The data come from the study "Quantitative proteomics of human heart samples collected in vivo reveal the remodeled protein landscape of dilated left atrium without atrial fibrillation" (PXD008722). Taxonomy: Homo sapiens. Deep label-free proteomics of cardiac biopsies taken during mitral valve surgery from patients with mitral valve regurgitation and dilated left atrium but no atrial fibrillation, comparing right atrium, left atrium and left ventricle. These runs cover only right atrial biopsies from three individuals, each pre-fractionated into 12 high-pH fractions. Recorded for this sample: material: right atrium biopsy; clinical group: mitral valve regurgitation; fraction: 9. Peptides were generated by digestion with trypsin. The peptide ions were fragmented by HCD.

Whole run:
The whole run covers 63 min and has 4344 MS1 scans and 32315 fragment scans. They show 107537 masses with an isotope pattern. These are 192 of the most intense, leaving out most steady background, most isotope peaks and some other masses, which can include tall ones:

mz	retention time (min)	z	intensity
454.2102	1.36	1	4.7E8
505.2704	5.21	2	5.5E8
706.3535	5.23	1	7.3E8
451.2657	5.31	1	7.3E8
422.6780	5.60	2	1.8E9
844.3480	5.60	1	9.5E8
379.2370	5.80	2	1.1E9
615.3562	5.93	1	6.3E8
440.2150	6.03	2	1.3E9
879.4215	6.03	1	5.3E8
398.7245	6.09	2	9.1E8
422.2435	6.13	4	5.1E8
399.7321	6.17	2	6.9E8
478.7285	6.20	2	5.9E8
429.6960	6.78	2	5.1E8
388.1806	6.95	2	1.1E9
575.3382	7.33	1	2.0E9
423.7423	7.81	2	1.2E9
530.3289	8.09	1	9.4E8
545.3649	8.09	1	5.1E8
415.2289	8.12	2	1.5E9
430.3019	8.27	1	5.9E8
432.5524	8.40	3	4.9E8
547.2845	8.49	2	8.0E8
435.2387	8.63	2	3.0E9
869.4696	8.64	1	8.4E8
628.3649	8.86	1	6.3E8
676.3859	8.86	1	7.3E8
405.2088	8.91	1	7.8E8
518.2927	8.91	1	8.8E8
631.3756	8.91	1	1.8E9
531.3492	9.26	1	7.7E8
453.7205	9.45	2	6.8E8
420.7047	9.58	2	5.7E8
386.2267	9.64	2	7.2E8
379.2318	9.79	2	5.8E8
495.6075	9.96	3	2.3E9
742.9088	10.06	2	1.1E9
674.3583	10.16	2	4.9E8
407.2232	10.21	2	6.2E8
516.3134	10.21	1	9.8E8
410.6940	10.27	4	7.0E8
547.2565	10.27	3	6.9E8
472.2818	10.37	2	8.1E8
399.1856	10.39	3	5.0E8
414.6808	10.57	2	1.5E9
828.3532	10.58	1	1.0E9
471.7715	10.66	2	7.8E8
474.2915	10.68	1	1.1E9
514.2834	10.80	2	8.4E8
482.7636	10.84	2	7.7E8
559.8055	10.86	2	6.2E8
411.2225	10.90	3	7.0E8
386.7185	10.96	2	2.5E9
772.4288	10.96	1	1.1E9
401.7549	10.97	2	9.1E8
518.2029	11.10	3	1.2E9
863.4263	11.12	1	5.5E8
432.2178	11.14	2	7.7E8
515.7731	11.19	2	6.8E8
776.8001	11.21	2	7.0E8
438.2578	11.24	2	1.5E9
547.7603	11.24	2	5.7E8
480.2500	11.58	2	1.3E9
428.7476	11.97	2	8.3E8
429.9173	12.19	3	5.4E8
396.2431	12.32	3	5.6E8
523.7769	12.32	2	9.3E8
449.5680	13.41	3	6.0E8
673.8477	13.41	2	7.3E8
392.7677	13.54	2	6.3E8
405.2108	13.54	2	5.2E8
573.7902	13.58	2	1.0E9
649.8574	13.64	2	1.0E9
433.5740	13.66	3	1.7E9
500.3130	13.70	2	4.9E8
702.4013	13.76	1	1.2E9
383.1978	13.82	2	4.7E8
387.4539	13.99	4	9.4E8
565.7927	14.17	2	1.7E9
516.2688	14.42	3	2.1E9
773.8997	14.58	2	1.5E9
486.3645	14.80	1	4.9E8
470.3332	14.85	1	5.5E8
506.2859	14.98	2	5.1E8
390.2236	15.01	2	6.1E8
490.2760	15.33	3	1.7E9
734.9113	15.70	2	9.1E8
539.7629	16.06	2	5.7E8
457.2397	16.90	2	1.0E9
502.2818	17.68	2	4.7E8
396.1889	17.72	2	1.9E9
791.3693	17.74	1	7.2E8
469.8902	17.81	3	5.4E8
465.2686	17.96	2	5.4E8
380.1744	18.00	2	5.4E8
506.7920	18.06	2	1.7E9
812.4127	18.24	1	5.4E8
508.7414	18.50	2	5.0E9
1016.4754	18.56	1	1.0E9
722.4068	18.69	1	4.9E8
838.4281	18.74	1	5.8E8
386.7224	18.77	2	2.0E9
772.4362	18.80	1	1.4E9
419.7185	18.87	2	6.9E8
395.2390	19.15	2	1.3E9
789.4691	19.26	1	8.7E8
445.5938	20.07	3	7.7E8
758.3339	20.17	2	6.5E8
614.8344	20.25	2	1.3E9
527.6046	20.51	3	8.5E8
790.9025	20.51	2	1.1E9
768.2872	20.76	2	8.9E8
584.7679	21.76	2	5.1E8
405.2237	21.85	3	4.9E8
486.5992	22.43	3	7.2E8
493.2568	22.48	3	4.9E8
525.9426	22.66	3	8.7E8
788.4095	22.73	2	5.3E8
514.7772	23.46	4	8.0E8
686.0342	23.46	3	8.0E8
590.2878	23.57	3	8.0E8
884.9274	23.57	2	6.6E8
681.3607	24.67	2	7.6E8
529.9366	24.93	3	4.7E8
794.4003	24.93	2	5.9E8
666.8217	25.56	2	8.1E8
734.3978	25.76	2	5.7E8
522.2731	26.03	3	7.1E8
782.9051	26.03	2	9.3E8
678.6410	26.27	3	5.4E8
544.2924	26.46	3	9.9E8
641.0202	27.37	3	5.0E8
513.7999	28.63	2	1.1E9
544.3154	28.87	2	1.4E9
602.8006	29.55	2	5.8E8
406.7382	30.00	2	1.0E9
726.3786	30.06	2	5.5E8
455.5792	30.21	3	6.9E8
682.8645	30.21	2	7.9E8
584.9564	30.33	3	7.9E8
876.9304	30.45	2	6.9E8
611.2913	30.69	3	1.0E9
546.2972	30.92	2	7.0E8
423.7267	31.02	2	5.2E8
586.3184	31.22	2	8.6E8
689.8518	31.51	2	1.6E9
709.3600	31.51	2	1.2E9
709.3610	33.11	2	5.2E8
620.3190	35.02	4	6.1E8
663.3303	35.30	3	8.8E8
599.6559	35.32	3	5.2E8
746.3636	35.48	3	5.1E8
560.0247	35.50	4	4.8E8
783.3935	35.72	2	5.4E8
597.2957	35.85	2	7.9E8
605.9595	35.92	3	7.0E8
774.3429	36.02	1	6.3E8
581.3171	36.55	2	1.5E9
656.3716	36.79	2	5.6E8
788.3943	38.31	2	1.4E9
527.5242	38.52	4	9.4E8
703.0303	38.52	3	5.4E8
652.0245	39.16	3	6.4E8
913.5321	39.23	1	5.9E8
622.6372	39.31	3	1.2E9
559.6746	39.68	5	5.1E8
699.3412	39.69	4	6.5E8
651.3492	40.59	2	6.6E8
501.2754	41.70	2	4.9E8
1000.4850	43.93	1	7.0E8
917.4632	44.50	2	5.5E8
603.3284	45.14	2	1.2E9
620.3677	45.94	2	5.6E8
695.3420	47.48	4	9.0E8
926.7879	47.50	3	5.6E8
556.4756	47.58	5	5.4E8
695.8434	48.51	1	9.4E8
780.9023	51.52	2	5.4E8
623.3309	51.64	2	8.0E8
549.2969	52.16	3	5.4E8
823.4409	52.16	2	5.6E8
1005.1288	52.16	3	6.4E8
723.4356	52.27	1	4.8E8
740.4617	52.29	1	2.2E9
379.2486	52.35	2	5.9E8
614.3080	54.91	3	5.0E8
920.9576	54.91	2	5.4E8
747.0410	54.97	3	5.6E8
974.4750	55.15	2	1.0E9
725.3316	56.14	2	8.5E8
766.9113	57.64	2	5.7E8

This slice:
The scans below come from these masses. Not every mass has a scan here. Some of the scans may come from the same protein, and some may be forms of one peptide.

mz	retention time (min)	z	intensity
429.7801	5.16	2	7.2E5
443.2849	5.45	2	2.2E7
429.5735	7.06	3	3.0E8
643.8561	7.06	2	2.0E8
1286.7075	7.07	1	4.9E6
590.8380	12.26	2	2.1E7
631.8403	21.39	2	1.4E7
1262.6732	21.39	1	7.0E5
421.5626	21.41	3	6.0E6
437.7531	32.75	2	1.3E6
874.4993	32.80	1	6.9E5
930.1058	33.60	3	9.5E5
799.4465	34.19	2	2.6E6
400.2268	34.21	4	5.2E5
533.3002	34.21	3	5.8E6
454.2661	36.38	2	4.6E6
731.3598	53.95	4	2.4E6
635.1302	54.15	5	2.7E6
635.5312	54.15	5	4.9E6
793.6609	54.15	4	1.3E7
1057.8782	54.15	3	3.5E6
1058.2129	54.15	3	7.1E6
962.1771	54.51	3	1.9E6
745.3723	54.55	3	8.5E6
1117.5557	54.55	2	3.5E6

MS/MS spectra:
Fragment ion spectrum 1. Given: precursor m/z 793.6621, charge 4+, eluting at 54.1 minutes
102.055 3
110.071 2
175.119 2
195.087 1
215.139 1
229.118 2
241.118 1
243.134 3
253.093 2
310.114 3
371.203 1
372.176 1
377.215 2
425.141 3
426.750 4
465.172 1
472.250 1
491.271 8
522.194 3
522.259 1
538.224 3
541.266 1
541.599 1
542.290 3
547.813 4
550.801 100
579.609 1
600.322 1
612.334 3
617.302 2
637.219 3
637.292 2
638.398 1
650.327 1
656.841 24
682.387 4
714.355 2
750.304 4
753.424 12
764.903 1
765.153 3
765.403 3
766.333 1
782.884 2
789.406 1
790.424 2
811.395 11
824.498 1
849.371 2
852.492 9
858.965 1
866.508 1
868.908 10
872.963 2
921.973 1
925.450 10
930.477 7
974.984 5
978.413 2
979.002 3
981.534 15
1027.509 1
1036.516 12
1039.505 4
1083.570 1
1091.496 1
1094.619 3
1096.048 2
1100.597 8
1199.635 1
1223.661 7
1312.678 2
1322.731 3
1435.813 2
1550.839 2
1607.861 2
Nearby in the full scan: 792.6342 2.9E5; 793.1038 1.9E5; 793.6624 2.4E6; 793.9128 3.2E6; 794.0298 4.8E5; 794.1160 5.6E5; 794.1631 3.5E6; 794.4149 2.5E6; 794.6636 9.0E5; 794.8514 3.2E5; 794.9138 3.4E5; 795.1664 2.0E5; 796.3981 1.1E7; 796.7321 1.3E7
Peptide call: DVRTPLAVELEVLDGHDPDPGRLLC(+57.02)QTR (prob. 99%)
From: Acyl-coenzyme A thioesterase 2, mitochondrial (ACOT2, P49753)
Explained peaks: imm(E) at 102.055, imm(H) at 110.071, y1 at 175.119, GH internal at 195.087, EL-CO internal at 215.139, VE internal at 229.118, EL internal at 243.134, HD internal at 253.093, DGH internal at 310.114, b3 at 371.203, ELE internal at 372.176, b7(2+) at 377.215, DGHD internal at 425.141, b8(2+) at 426.750, HDPD internal at 465.172, b4 at 472.250, b9(2+) at 491.271, y13(3+) at 522.259, y14(3+) at 541.266, y14(3+) 13C at 541.599, y9-NH3(2+) at 542.290, b10(2+) at 547.813, y9(2+) at 550.801, y15(3+) at 579.609, b11(2+) at 612.334, y16(3+) at 617.302, y17(3+) at 650.327, y11(2+) at 656.841, b6 at 682.387, y12(2+) at 714.355, b7 at 753.424, y27(4+) at 764.903, y27(4+) 13C at 765.153, y27(4+) 13C2 at 765.403, y13(2+) at 782.884, prec-NH3(4+) at 789.406, y6 at 790.424, y14(2+) at 811.395, a8 at 824.498, b8 at 852.492, y15(2+) at 868.908, b16(2+) at 872.963, y16(2+) at 925.450, b17(2+) at 930.477, y17(2+) at 974.984, b18(2+) at 979.002, b9 at 981.534, b19-H2O(2+) at 1027.509, b19(2+) at 1036.516, y18(2+) at 1039.505, y9-NH3 at 1083.570, b10 at 1094.619, y19(2+) at 1096.048, y9 at 1100.597, b11 at 1223.661, y11 at 1312.678, b12 at 1322.731, b13 at 1435.813, b14 at 1550.839, b15 at 1607.861

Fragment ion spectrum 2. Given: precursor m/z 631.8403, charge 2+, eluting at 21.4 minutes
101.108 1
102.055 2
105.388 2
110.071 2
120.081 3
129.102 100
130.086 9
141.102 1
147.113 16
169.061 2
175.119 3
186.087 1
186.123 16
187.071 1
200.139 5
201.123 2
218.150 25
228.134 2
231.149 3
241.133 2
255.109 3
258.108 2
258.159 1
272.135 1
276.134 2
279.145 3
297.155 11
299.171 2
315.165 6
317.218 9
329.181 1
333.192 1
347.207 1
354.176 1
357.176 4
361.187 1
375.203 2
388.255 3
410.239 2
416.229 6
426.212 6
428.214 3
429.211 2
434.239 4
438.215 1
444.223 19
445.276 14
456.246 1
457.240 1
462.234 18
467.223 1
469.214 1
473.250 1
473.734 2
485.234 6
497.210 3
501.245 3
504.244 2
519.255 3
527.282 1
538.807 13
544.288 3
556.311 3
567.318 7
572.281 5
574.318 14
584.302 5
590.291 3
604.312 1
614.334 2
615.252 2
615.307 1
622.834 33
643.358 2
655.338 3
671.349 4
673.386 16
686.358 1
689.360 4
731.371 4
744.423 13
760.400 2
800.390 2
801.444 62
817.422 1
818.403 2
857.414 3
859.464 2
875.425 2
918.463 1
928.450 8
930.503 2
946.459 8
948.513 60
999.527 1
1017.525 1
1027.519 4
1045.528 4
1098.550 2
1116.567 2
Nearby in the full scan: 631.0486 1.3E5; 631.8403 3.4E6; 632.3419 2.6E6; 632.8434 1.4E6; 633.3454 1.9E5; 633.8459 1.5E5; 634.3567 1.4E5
Peptide call: EGKFGAVEGAVAK (prob. 99%)
From: Prostaglandin E synthase 2 (PTGES2, Q9H7Z7)
Explained peaks: imm(K) at 101.108, a1 at 102.055, imm(F) at 120.081, y1-H2O at 129.102, y1-NH3 at 130.086, y1 at 147.113, b2-H2O at 169.061, GK internal at 186.123, b2 at 187.071, y2-H2O at 200.139, y2-NH3 at 201.123, y2 at 218.150, GAV internal at 228.134, EGA internal at 258.108, FGA internal at 276.134, b3-H2O at 297.155, GAVA internal at 299.171, b3 at 315.165, y3 at 317.218, GKF internal at 333.192, GAVE internal at 357.176, FGAV internal at 375.203, y4 at 388.255, b9-H2O(2+) at 429.211, a4 at 434.239, b9(2+) at 438.215, b4-H2O at 444.223, y5 at 445.276, b4 at 462.234, b10(2+) at 473.734, b5-H2O at 501.245, b5 at 519.255, y11(2+) at 538.807, y6-H2O at 556.311, y12(2+) at 567.318, b6-H2O at 572.281, y6 at 574.318, b6 at 590.291, prec-H2O(2+) at 622.834, b7-H2O at 671.349, y7 at 673.386, b7 at 689.360, y8 at 744.423, b8-H2O at 800.390, y9 at 801.444, b8 at 818.403, b9-H2O at 857.414, b9 at 875.425, a10 at 918.463, b10-H2O at 928.450, y10-H2O at 930.503, b10 at 946.459, y10 at 948.513, b11-H2O at 1027.519, b11 at 1045.528, b12-H2O at 1098.550, b12 at 1116.567

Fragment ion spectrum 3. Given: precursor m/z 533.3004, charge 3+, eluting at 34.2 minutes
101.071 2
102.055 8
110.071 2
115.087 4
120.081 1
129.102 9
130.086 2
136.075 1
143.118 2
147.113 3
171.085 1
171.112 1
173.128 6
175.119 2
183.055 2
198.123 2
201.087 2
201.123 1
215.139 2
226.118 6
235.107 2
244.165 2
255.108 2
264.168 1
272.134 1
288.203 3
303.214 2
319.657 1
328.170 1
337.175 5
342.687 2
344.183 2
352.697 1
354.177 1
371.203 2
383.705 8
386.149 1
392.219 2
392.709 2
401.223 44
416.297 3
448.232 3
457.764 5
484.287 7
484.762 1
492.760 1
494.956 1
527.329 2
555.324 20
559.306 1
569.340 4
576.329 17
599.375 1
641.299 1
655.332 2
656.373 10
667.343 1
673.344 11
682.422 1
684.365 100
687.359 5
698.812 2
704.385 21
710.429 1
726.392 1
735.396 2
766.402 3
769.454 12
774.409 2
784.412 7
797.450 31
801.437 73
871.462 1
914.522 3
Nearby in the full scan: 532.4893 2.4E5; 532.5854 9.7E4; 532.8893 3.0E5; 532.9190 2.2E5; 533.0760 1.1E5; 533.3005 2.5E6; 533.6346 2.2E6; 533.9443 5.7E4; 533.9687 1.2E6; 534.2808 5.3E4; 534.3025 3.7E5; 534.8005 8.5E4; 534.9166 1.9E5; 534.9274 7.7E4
Peptide call: DRVLAELPQC(+57.02)LRK (prob. 99%)
From: Ras-related protein Rab-34 (RAB34, Q9BZG1)
Explained peaks: imm(Q) at 101.071, imm(E) at 102.055, y1-H2O at 129.102, y1-NH3 at 130.086, y1 at 147.113, PQ-CO internal at 198.123, AE internal at 201.087, PQ internal at 226.118, b2-NH3 at 255.108, b2 at 272.134, y2 at 303.214, b6(2+) at 342.687, y5-NH3(2+) at 344.183, y5(2+) at 352.697, b3-NH3 at 354.177, b3 at 371.203, PQC(+57.02) internal at 386.149, y6-NH3(2+) at 392.709, y6(2+) at 401.223, y3 at 416.297, y7(2+) at 457.764, b4 at 484.287, y12(3+) at 494.956, a5 at 527.329, b5 at 555.324, y4-NH3 at 559.306, y4 at 576.329, PQC(+57.02)LR internal at 655.332, a6 at 656.373, b6-NH3 at 667.343, b6 at 684.365, y5-NH3 at 687.359, y5 at 704.385, b12(2+) at 726.392, a7 at 769.454, y6-NH3 at 784.412, b7 at 797.450, y6 at 801.437, y7 at 914.522

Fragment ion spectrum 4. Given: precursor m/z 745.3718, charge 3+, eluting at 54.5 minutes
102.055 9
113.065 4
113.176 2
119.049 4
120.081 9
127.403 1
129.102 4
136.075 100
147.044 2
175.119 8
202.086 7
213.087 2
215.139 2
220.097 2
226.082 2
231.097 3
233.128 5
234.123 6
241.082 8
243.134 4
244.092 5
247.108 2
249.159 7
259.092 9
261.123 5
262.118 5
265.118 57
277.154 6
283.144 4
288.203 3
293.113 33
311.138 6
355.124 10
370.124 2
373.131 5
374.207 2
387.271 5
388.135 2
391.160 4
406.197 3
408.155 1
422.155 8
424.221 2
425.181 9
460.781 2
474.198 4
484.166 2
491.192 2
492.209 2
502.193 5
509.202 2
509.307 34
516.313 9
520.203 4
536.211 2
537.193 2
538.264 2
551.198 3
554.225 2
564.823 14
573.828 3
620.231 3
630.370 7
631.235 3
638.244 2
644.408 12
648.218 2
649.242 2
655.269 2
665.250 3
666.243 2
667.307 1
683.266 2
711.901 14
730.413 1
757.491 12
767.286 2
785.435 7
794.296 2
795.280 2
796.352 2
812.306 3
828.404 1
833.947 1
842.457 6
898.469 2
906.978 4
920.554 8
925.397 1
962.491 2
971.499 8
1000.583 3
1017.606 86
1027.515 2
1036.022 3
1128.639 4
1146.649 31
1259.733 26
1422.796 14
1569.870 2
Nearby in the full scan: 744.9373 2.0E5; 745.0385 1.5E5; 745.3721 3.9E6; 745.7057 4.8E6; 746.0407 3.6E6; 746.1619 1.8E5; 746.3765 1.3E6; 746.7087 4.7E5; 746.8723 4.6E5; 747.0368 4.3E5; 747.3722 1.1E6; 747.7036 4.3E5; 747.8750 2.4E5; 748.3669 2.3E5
Peptide call: YEEENFYLEPYLKEVIR (prob. 99%)
From: Cytochrome b-c1 complex subunit 7 (UQCRB, P14927)
Explained peaks: imm(E) at 102.055, imm(F) at 120.081, imm(Y) at 136.075, y1 at 175.119, LE-CO internal at 215.139, EN-H2O internal at 226.082, EE-CO internal at 231.097, PY-CO internal at 233.128, NF-CO internal at 234.123, EE-H2O internal at 241.082, LE internal at 243.134, EN internal at 244.092, YL-CO internal at 249.159, EE internal at 259.092, PY internal at 261.123, NF internal at 262.118, a2 at 265.118, YL internal at 277.154, FY-CO internal at 283.144, y2 at 288.203, b2 at 293.113, FY internal at 311.138, EEE-H2O internal at 370.124, PYL internal at 374.207, y3 at 387.271, EEE internal at 388.135, ENF internal at 391.160, YLE internal at 406.197, b3 at 422.155, FYL internal at 424.221, NFY internal at 425.181, y7(2+) at 460.781, y8(2+) at 509.307, y4 at 516.313, EENF internal at 520.203, NFYL internal at 538.264, b4 at 551.198, ENFY internal at 554.225, y9-H2O(2+) at 564.823, y9(2+) at 573.828, y10(2+) at 630.370, y5 at 644.408, b5-NH3 at 648.218, y11(2+) at 711.901, PYLKEV internal at 730.413, y6 at 757.491, y12(2+) at 785.435, b6-H2O at 794.296, b6-NH3 at 795.280, b6 at 812.306, y13-NH3(2+) at 833.947, y13(2+) at 842.457, y14-NH3(2+) at 898.469, y14(2+) at 906.978, y7 at 920.554, y15-H2O(2+) at 962.491, y15(2+) at 971.499, y8-NH3 at 1000.583, y8 at 1017.606, y16-NH3(2+) at 1027.515, y16(2+) at 1036.022, y9-H2O at 1128.639, y9 at 1146.649, y10 at 1259.733, y11 at 1422.796, y12 at 1569.870

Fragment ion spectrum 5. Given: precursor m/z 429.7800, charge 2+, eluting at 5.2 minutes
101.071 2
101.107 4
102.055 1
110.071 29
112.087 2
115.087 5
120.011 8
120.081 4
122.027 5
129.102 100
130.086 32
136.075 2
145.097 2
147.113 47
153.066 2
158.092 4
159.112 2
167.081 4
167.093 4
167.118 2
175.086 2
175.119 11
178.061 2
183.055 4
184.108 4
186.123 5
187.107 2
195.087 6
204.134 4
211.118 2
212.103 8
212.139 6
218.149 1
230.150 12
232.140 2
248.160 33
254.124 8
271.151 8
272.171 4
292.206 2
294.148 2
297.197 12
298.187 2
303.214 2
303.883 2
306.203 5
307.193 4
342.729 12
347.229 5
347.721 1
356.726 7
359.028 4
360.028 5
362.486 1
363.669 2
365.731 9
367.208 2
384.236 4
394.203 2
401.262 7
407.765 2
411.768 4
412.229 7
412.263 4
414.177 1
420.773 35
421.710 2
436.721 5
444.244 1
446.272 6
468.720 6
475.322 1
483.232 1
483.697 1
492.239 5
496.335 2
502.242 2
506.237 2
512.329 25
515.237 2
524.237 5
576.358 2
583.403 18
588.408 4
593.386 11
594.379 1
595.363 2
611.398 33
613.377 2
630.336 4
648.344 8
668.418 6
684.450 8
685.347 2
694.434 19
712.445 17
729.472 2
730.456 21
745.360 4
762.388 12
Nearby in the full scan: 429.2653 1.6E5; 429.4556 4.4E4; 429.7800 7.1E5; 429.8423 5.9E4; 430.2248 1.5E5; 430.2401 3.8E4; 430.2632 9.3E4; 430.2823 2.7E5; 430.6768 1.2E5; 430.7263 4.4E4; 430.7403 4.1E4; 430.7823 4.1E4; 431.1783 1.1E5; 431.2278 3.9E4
Peptide call: NRIKVTK (prob. 98%)
From: Acyl-coenzyme A thioesterase 2, mitochondrial (ACOT2, P49753) (or a close relative)
Explained peaks: imm(K) at 101.107, imm(R-NH3) at 112.087, y1-H2O at 129.102, y1-NH3 at 130.086, y1 at 147.113, y2-H2O at 230.150, y2 at 248.160, b2-NH3 at 254.124, b2 at 271.151, b5-H2O(2+) at 297.197, b5(2+) at 306.203, y3 at 347.229, b6-H2O(2+) at 347.721, b6(2+) at 356.726, b3-NH3 at 367.208, b3 at 384.236, prec-H2O(2+) at 420.773, y4 at 475.322, b4 at 512.329, a5 at 583.403, y5 at 588.408, b5-H2O at 593.386, b5 at 611.398, a6 at 684.450, b6-H2O at 694.434, b6 at 712.445

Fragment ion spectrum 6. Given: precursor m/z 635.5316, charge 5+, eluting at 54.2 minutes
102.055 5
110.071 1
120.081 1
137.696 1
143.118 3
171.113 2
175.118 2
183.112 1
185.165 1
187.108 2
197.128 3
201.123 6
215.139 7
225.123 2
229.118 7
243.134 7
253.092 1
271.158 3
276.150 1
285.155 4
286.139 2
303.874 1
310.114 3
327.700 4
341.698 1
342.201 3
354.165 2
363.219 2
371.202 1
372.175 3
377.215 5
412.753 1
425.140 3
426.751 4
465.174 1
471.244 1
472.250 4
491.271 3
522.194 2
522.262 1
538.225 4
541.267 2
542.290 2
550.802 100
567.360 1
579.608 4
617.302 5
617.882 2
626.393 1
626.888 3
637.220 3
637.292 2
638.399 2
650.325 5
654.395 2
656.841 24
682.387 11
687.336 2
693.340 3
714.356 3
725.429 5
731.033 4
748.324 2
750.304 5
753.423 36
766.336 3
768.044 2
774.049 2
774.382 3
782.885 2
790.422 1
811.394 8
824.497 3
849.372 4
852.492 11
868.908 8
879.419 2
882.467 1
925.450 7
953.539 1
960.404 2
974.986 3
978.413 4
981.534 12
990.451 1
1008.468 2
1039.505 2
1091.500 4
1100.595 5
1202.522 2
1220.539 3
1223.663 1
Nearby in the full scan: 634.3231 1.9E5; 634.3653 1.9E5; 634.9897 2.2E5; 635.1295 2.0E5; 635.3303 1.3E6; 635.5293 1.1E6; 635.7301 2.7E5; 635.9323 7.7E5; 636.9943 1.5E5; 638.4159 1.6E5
Peptide call: DVRTPLAVELEVLDGHDPDPGRLLC(+57.02)QTR as its M+2 isotope (prob. 99%)
From: Acyl-coenzyme A thioesterase 2, mitochondrial (ACOT2, P49753)
Explained peaks: imm(E) at 102.055, imm(H) at 110.071, AV-CO internal at 143.118, AV internal at 171.113, y1 at 175.118, a2 at 187.108, VE-CO internal at 201.123, EL-CO internal at 215.139, EL-H2O internal at 225.123, VE internal at 229.118, EL internal at 243.134, HD internal at 253.092, b5-H2O(2+) at 276.150, b5(2+) at 285.155, LDG internal at 286.139, DGH internal at 310.114, b6(2+) at 341.698, VEL internal at 342.201, ELE-H2O internal at 354.165, b3 at 371.202, ELE internal at 372.175, b7(2+) at 377.215, DGHD internal at 425.140, b8(2+) at 426.751, HDPD internal at 465.174, VELE internal at 471.244, b4 at 472.250, b9(2+) at 491.271, y13(3+) at 522.262, y14(3+) at 541.267, y9-NH3(2+) at 542.290, y9(2+) at 550.802, y15(3+) at 579.608, y16(3+) at 617.302, y17(3+) at 650.325, a6 at 654.395, y11(2+) at 656.841, b6 at 682.387, y18(3+) at 693.340, y12(2+) at 714.356, a7 at 725.429, y19(3+) at 731.033, b7 at 753.423, y20(3+) at 774.049, y20(3+) 13C at 774.382, y13(2+) at 782.885, y6 at 790.422, y14(2+) at 811.394, a8 at 824.497, b8 at 852.492, y15(2+) at 868.908, y16(2+) at 925.450, a9 at 953.539, y17(2+) at 974.986, b9 at 981.534, y18(2+) at 1039.505, y9 at 1100.595, b11 at 1223.663

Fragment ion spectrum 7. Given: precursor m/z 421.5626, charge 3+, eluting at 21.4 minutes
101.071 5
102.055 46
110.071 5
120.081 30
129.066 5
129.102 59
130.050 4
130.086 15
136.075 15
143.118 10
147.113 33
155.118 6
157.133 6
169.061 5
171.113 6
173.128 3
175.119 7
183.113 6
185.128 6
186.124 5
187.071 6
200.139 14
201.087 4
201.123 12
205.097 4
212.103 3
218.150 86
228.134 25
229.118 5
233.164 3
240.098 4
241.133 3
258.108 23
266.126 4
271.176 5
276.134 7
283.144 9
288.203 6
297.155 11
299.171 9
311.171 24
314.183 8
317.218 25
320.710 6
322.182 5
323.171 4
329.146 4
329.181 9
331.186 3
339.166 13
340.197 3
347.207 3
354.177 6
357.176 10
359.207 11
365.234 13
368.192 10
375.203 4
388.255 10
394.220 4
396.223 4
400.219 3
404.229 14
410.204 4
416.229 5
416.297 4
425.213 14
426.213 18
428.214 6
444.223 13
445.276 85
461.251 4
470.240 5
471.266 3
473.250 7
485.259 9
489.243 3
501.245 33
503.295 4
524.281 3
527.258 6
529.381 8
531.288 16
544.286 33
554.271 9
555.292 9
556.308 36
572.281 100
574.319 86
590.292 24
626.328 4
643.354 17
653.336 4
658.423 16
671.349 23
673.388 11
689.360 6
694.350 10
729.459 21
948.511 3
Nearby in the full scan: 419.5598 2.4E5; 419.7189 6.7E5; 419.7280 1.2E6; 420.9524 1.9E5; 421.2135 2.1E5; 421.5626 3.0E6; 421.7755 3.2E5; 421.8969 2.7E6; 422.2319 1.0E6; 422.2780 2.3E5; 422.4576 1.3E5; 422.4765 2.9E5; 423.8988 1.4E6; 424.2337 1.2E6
Same neutral mass as scan 2, at another charge and at about the same time. The peaks in common include that scan's y1, y2, y3, y4, y5, y6, y7 and y10.
Peptide call: EGKFGAVEGAVAK (prob. 99%)
From: Prostaglandin E synthase 2 (PTGES2, Q9H7Z7)
Explained peaks: GA-CO internal at 101.071, a1 at 102.055, imm(F) at 120.081, GA internal at 129.066, y1-H2O at 129.102, y1-NH3 at 130.086, AV-CO internal at 143.118, y1 at 147.113, b2-H2O at 169.061, AV internal at 171.113, GK internal at 186.124, b2 at 187.071, y2-H2O at 200.139, y2-NH3 at 201.123, FG internal at 205.097, y2 at 218.150, GAV internal at 228.134, VE internal at 229.118, EGA-H2O internal at 240.098, EGA internal at 258.108, FGA internal at 276.134, b3-H2O at 297.155, GAVA internal at 299.171, y3 at 317.218, GAVE internal at 357.176, FGAV internal at 375.203, y4 at 388.255, KFGA internal at 404.229, b4-H2O at 444.223, y5 at 445.276, b5-H2O at 501.245, y6-H2O at 556.308, b6-H2O at 572.281, y6 at 574.319, b6 at 590.292, b7-H2O at 671.349, y7 at 673.388, b7 at 689.360, y10 at 948.511

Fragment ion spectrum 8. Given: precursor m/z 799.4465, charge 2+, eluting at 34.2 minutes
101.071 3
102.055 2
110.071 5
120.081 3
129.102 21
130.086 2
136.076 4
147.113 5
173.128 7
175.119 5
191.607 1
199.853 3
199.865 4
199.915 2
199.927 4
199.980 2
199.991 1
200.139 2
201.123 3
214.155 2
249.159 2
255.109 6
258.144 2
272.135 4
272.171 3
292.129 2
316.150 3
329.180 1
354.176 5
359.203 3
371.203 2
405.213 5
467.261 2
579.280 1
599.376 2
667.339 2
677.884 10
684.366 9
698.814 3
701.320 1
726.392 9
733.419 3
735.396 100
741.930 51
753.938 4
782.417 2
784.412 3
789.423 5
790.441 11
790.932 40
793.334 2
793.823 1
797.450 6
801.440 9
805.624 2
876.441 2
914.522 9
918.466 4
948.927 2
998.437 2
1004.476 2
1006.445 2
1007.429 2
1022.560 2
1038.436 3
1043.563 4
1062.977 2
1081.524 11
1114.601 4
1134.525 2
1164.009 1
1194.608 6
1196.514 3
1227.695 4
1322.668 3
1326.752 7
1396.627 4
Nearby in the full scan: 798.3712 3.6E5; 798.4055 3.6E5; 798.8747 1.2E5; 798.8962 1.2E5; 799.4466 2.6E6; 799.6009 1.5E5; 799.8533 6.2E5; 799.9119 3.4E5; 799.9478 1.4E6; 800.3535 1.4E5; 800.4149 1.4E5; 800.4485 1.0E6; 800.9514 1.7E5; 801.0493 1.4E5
The same neutral mass as scan 3, in a different charge state and at about the same time. Recurring here: that scan's b2, b3, b6, b7, b12(2+), y1, y6 and y7.
Peptide call: DRVLAELPQC(+57.02)LRK (prob. 99%)
From: Ras-related protein Rab-34 (RAB34, Q9BZG1)
Explained peaks: imm(Q) at 101.071, imm(E) at 102.055, y1-H2O at 129.102, y1-NH3 at 130.086, y1 at 147.113, b2-NH3 at 255.109, b2 at 272.135, b3-NH3 at 354.176, b3 at 371.203, b4-NH3 at 467.261, b6-NH3 at 667.339, b6 at 684.366, b12(2+) at 726.392, y12-NH3(2+) at 733.419, y12(2+) at 741.930, y6-NH3 at 784.412, prec-H2O(2+) at 790.441, prec-NH3(2+) at 790.932, b7 at 797.450, y6 at 801.440, y7 at 914.522, b9 at 1022.560, y8 at 1043.563, y9 at 1114.601, y10 at 1227.695, y11 at 1326.752
Further peaks fit a co-eluting peptide: IYQIYEGTSQIQR (2+), giving y1 at 175.119, b3 at 405.213, y7 at 789.423, y8 at 918.466, y9 at 1081.524, y10 at 1194.608, y11 at 1322.668

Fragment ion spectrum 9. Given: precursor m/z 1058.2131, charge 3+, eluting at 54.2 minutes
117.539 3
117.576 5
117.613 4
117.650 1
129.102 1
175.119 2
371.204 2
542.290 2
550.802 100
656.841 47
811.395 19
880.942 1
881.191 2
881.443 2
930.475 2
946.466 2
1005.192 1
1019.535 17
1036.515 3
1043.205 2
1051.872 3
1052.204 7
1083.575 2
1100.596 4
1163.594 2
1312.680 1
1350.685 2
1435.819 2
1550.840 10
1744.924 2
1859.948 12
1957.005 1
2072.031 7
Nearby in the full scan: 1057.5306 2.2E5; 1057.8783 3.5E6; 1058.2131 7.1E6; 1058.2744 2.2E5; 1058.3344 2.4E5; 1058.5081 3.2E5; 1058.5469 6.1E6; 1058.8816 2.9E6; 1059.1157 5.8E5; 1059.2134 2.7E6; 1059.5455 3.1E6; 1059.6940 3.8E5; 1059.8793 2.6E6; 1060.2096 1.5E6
Peptide call: DVRTPLAVELEVLDGHDPDPGRLLC(+57.02)QTR as its M+1 isotope (prob. 90%)
From: Acyl-coenzyme A thioesterase 2, mitochondrial (ACOT2, P49753)
Explained peaks: y1 at 175.119, b3 at 371.204, y9-NH3(2+) at 542.290, y9(2+) at 550.802, y11(2+) at 656.841, y14(2+) at 811.395, b17(2+) at 930.475, y27(3+) at 1019.535, b19(2+) at 1036.515, prec-H2O(3+) at 1051.872, prec-NH3(3+) at 1052.204, y9-NH3 at 1083.575, y9 at 1100.596, y11 at 1312.680, y24(2+) at 1350.685, b13 at 1435.819, b14 at 1550.840, b16 at 1744.924, b17 at 1859.948, b18 at 1957.005, b19 at 2072.031

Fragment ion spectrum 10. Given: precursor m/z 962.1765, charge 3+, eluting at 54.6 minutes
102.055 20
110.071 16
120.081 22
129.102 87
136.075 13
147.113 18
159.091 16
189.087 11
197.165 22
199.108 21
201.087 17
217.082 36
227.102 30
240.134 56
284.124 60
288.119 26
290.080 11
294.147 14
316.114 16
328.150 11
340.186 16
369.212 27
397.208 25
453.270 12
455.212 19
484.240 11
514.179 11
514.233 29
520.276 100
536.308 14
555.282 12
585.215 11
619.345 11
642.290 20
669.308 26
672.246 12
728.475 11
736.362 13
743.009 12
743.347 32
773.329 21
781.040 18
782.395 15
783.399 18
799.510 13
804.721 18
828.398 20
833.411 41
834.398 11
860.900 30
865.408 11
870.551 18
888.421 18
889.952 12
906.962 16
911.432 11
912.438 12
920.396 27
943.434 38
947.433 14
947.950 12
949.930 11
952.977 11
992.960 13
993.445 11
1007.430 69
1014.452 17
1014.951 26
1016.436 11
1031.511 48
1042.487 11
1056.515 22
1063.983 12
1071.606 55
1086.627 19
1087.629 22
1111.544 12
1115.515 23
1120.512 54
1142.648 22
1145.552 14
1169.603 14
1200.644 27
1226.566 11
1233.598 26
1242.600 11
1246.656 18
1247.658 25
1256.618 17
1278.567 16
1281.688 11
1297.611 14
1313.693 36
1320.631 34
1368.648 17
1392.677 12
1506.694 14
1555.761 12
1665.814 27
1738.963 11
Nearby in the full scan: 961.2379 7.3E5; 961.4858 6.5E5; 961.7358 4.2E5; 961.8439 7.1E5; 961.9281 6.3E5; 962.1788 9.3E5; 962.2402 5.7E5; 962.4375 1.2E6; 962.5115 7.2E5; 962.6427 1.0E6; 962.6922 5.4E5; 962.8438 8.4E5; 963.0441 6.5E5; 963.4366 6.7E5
Peptide call: EKPEPEQGLHPDLASLAPLEIVPFEK as its M+1 isotope (prob. 90%)
From: Rho GTPase-activating protein 31 (ARHGAP31, Q2M1Z3)
Explained peaks: a1 at 102.055, imm(H) at 110.071, imm(F) at 120.081, y1-H2O at 129.102, y1 at 147.113, b2-H2O at 240.134, PLE internal at 340.186, SLAP internal at 369.212, PDLA internal at 397.208, PLEI internal at 453.270, b4 at 484.240, y4 at 520.276, y9(2+) at 536.308, y5 at 619.345, b17(2+) at 906.962, y9 at 1071.606, y10 at 1142.648, b10 at 1145.552, y22(2+) at 1200.644, b11 at 1242.600, y24(2+) at 1313.693, y16 at 1738.963

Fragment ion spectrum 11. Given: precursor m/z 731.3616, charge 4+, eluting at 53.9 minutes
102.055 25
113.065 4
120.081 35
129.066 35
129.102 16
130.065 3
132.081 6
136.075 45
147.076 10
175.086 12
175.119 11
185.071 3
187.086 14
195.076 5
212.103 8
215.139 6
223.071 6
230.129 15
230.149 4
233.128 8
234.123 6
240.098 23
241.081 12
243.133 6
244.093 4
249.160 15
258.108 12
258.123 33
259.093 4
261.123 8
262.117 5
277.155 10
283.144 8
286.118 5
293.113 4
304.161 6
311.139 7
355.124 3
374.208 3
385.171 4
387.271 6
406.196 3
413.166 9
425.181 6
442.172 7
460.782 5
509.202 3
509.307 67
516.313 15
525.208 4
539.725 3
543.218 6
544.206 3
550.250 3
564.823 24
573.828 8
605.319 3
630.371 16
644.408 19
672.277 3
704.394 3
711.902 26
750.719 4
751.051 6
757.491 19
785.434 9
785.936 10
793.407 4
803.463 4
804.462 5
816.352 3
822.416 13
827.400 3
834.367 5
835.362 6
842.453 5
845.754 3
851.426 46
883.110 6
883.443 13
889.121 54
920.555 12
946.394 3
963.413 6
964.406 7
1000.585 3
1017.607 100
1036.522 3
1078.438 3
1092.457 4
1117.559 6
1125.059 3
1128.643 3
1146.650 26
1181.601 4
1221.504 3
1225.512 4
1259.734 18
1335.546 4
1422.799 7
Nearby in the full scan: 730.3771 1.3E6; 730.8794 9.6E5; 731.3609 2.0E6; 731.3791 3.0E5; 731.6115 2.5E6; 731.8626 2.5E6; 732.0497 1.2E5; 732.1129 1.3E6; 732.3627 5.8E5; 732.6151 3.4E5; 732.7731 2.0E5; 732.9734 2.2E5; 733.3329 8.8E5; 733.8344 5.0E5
Against scan 4, the neutral mass is about 688.32 Da heavier. Recurring here: scan 4's y9, y9(2+), y10, y10(2+), y11, y11(2+), y12(2+) and y13(2+).
Peptide call: EQW(+15.99)TKYEEENFYLEPYLKEVIR (prob. 75%); or something else (prob. 25%)
From: Cytochrome b-c1 complex subunit 7 (UQCRB, P14927), if the peptide is right
Explained peaks: a1 at 102.055, imm(F) at 120.081, imm(Y) at 136.075, y1 at 175.119, LE-CO internal at 215.139, TK internal at 230.149, PY-CO internal at 233.128, NF-CO internal at 234.123, b2-H2O at 240.098, b2-NH3 at 241.081, LE internal at 243.133, EN internal at 244.093, YL-CO internal at 249.160, b2 at 258.108, EE internal at 259.093, PY internal at 261.123, NF internal at 262.117, YL internal at 277.155, FY-CO internal at 283.144, YE internal at 293.113, FY internal at 311.139, PYL internal at 374.208, y3 at 387.271, YLE internal at 406.196, NFY internal at 425.181, b3-H2O at 442.172, y7(2+) at 460.782, y8(2+) at 509.307, y4 at 516.313, b4-H2O at 543.218, b4-NH3 at 544.206, KYEE internal at 550.250, y9-H2O(2+) at 564.823, y9(2+) at 573.828, y10(2+) at 630.371, y5 at 644.408, y11(2+) at 711.902, y6 at 757.491, y12(2+) at 785.434, y12(2+) 13C at 785.936, b6-NH3 at 835.362, y13(2+) at 842.453, y7 at 920.555, b7-H2O at 963.413, b7-NH3 at 964.406, y8-NH3 at 1000.585, y8 at 1017.607, b8-H2O at 1092.457, y17(2+) at 1117.559, y9-H2O at 1128.643, y9 at 1146.650, y18(2+) at 1181.601, b9-H2O at 1221.504, y10 at 1259.734, b10-H2O at 1335.546, y11 at 1422.799

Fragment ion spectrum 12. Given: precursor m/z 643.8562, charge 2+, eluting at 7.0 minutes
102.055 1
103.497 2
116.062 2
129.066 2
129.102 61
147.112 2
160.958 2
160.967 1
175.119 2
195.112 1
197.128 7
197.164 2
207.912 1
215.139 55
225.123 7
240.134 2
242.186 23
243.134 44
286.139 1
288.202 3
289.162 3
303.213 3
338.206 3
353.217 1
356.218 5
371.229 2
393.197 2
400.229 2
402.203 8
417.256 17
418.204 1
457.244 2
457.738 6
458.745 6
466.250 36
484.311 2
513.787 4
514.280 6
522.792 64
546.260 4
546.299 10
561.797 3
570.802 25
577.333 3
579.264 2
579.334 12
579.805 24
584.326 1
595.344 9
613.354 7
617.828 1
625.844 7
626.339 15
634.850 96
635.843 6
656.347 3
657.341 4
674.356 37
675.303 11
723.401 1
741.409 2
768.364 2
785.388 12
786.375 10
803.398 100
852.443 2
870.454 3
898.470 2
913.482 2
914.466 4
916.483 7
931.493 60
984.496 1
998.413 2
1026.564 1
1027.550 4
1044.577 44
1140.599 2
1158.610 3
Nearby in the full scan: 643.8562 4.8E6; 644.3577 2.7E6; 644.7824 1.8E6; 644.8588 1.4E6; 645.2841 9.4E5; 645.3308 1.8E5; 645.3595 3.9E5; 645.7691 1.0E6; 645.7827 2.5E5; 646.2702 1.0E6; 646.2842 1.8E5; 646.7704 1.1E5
Peptide call: EILKEQENRK (prob. 99%)
From: Parkinson disease protein 7 (PARK7, Q99497)
Explained peaks: a1 at 102.055, y1-H2O at 129.102, y1 at 147.112, a2 at 215.139, b2-H2O at 225.123, LK internal at 242.186, b2 at 243.134, y2 at 303.213, b3-H2O at 338.206, LKE-H2O internal at 353.217, b3 at 356.218, LKE internal at 371.229, y6-H2O(2+) at 393.197, y3-NH3 at 400.229, y6(2+) at 402.203, y3 at 417.256, y7-H2O(2+) at 457.244, y7-NH3(2+) at 457.738, y7(2+) at 466.250, b4 at 484.311, y8-H2O(2+) at 513.787, y8-NH3(2+) at 514.280, y8(2+) at 522.792, y4 at 546.299, b9-H2O(2+) at 561.797, b9(2+) at 570.802, y9(2+) at 579.334, b5-H2O at 595.344, b5 at 613.354, prec-H2O(2+) at 634.850, y5-H2O at 656.347, y5 at 674.356, b6-H2O at 723.401, b6 at 741.409, y6-H2O at 785.388, y6-NH3 at 786.375, y6 at 803.398, b7-H2O at 852.443, b7 at 870.454, y7-H2O at 913.482, y7-NH3 at 914.466, y7 at 931.493, b8 at 984.496, y8-H2O at 1026.564, y8-NH3 at 1027.550, y8 at 1044.577, b9 at 1140.599

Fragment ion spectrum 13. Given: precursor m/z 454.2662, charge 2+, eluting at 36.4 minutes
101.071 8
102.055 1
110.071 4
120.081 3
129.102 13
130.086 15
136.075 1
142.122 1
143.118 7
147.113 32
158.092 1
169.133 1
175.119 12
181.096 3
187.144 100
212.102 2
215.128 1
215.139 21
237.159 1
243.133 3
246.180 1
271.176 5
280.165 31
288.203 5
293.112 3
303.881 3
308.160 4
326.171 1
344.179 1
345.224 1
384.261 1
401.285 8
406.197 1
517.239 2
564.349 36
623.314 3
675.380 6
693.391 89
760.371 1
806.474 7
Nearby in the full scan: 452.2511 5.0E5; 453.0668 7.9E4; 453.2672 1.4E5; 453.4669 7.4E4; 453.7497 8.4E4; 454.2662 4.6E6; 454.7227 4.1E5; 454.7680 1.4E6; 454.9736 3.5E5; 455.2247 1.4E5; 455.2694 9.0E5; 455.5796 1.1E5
Peptide call: TLEYLIR (prob. 50%); or TLEYLLR (prob. 50%)
From: Rho GTPase-activating protein 31 (ARHGAP31, Q2M1Z3) (or a close relative)
Explained peaks, taking the likeliest candidate: imm(E) at 102.055, imm(Y) at 136.075, y1-NH3 at 158.092, y1 at 175.119, a2 at 187.144, b2 at 215.139, LE internal at 243.133, y2-NH3 at 271.176, y2 at 288.203, EY internal at 293.112, b3-H2O at 326.171, b3 at 344.179, y3-NH3 at 384.261, y3 at 401.285, LEY internal at 406.197, y4 at 564.349, y5-H2O at 675.380, y5 at 693.391, y6 at 806.474

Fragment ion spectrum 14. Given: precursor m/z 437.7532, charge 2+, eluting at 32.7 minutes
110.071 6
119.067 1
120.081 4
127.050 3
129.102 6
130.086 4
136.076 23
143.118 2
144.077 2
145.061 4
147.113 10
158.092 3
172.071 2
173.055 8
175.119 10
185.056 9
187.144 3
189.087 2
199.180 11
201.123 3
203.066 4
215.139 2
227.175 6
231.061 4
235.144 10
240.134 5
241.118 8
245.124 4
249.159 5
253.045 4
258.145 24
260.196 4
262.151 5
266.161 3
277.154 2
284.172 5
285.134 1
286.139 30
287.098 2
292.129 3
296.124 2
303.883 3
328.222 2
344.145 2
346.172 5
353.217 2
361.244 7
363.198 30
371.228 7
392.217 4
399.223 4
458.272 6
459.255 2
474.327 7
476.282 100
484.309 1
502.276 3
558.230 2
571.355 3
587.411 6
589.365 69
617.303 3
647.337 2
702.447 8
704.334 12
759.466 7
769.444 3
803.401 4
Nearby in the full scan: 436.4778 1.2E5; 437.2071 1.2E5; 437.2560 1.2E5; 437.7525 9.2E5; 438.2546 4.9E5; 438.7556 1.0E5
Peptide call: DGLILTSR (prob. 99%)
From: Parkinson disease protein 7 (PARK7, Q99497)
Explained peaks: a2 at 145.061, y1-NH3 at 158.092, b2 at 173.055, y1 at 175.119, LT-CO internal at 187.144, TS internal at 189.087, LI-CO internal at 199.180, LT internal at 215.139, LI internal at 227.175, y2-NH3 at 245.124, a3 at 258.145, y2 at 262.151, b3 at 286.139, ILT internal at 328.222, y3-NH3 at 346.172, y3 at 363.198, a4 at 371.228, b4 at 399.223, y4-H2O at 458.272, y4-NH3 at 459.255, y4 at 476.282, y5-H2O at 571.355, y5 at 589.365, y6 at 702.447, y7 at 759.466
Further peaks fit a co-eluting peptide: DDLYVSDAFHK (3+), giving y1 at 147.113, b2 at 231.061, y2 at 284.172, b3 at 344.145, y4 at 502.276, y5 at 617.303, y6 at 704.334, y7 at 803.401

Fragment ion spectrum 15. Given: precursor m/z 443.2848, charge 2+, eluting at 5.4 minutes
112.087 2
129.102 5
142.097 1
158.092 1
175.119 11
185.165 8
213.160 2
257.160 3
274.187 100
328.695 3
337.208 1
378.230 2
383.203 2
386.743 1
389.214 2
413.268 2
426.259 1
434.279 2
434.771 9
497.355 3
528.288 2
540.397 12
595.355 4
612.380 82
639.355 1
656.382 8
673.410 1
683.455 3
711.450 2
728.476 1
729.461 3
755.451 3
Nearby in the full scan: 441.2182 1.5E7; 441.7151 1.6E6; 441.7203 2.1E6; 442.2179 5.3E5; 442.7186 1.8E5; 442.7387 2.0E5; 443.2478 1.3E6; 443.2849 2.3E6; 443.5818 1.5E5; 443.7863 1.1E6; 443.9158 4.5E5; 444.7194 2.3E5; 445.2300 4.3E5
Peptide call: LVKRDVR (prob. 99%)
From: Acyl-coenzyme A thioesterase 2, mitochondrial (ACOT2, P49753) (or a close relative)
Explained peaks: imm(R-NH3) at 112.087, y1-NH3 at 158.092, y1 at 175.119, a2 at 185.165, b2 at 213.160, y2-NH3 at 257.160, y2 at 274.187, y5-NH3(2+) at 328.695, y5(2+) at 337.208, y6-NH3(2+) at 378.230, y6(2+) at 386.743, y3 at 389.214, prec-H2O(2+) at 434.279, prec-NH3(2+) at 434.771, b4 at 497.355, y4-NH3 at 528.288, b5-NH3 at 595.355, b5 at 612.380, y5-NH3 at 656.382, y5 at 673.410, a6 at 683.455, b6 at 711.450, y6-NH3 at 755.451

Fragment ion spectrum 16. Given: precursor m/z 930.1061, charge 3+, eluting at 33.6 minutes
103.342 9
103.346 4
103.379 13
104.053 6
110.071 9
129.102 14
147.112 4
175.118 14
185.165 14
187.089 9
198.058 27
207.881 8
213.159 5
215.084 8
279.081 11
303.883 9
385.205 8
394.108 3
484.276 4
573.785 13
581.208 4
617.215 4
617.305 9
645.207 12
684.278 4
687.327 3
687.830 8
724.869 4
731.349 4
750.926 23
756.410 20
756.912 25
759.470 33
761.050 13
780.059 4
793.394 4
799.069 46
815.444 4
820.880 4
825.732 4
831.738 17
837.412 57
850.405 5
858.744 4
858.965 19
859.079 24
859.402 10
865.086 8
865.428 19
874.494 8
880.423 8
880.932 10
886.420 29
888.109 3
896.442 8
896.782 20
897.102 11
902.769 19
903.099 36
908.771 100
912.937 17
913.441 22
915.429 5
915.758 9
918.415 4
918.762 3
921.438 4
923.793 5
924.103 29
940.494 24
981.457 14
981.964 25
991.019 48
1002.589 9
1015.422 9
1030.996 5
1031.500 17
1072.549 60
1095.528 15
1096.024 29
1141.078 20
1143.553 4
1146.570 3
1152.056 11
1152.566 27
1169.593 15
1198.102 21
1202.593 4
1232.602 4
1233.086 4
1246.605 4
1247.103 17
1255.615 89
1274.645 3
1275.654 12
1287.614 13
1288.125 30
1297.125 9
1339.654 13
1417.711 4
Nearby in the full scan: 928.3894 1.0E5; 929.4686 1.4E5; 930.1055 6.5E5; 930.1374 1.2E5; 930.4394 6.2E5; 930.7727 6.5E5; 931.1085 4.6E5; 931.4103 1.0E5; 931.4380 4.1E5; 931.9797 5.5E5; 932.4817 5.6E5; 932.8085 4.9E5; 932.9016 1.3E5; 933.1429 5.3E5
Peptide call: MM(+15.99)N(+0.98)GGHYTYSENRVEKDGLILTSR (prob. 55%); or M(+15.99)MN(+0.98)GGHYTYSENRVEKDGLILTSR (prob. 45%)
From: Parkinson disease protein 7 (PARK7, Q99497)
Explained peaks, taking the likeliest candidate: imm(M) at 104.053, imm(H) at 110.071, y1 at 175.118, b2-CH4SO at 215.084, b2 at 279.081, b3 at 394.108, b6-CH4SO at 581.208, a6 at 617.215, b6 at 645.207, y13(2+) at 750.926, y7 at 759.470, y21(3+) at 799.069, y14(2+) at 815.444, y22(3+) at 837.412, y15(2+) at 858.965, y8 at 874.494, y23(3+) at 886.420, prec-CH4SO(3+) at 908.771, prec-H2O(3+) at 924.103, y16(2+) at 940.494, y17(2+) at 991.019, y9 at 1002.589, b17(2+) at 1015.422, y18(2+) at 1072.549, y19(2+) at 1141.078, y20(2+) at 1169.593, y21(2+) at 1198.102, y22-H2O(2+) at 1246.605, y22-NH3(2+) at 1247.103, y22(2+) at 1255.615

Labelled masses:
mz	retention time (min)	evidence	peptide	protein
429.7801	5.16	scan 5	NRIKVTK	ACOT2 (or a close relative)
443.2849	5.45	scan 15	LVKRDVR	ACOT2 (or a close relative)
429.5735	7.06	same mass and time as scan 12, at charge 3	EILKEQENRK	PARK7
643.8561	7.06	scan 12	EILKEQENRK	PARK7
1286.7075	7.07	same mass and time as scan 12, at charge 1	EILKEQENRK	PARK7
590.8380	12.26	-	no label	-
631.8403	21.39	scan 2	EGKFGAVEGAVAK	PTGES2
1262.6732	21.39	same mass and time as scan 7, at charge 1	EGKFGAVEGAVAK	PTGES2
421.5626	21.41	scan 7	EGKFGAVEGAVAK	PTGES2
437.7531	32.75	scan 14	DGLILTSR	PARK7
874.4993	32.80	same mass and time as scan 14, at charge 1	DGLILTSR	PARK7
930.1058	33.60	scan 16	MM(+15.99)N(+0.98)GGHYTYSENRVEKDGLILTSR (site uncertain)	PARK7
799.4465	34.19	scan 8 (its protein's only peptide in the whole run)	DRVLAELPQC(+57.02)LRK	RAB34 (rests on one peptide)
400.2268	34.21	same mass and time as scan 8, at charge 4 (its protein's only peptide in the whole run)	DRVLAELPQC(+57.02)LRK	RAB34 (rests on one peptide)
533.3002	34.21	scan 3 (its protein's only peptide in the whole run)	DRVLAELPQC(+57.02)LRK	RAB34 (rests on one peptide)
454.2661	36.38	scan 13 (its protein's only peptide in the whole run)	TLEYLIR (I or L uncertain)	ARHGAP31 (or a close relative) (rests on one peptide)
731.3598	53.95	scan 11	EQW(+15.99)TKYEEENFYLEPYLKEVIR (uncertain)	UQCRB, if the peptide is right
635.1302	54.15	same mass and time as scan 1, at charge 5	DVRTPLAVELEVLDGHDPDPGRLLC(+57.02)QTR	ACOT2
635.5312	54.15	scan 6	DVRTPLAVELEVLDGHDPDPGRLLC(+57.02)QTR as its M+2 isotope	ACOT2
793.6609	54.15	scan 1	DVRTPLAVELEVLDGHDPDPGRLLC(+57.02)QTR	ACOT2
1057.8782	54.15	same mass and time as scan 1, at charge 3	DVRTPLAVELEVLDGHDPDPGRLLC(+57.02)QTR	ACOT2
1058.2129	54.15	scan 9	DVRTPLAVELEVLDGHDPDPGRLLC(+57.02)QTR as its M+1 isotope	ACOT2
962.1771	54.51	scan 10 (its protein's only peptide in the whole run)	EKPEPEQGLHPDLASLAPLEIVPFEK as its M+1 isotope	ARHGAP31 (rests on one peptide)
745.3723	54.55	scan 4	YEEENFYLEPYLKEVIR	UQCRB
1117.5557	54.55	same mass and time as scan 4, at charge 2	YEEENFYLEPYLKEVIR	UQCRB

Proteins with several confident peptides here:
- Scans 1, 5, 6, 9 and 15: 3 peptides of Acyl-coenzyme A thioesterase 2, mitochondrial (ACOT2, P49753). These scans cover residues 155-186 and 342-348 of its 483 residues. 2 of the peptides could also come from a close relative.
- Scans 10 and 13: 2 peptides of Rho GTPase-activating protein 31 (ARHGAP31, Q2M1Z3). These scans cover residues 145-151 and 737-762 of its 1444 residues. 1 of the peptides could also come from a close relative.
- Scans 12, 14 and 16: 3 peptides of Parkinson disease protein 7 (PARK7, Q99497). These scans cover residues 90-99 and 133-156 of its 189 residues.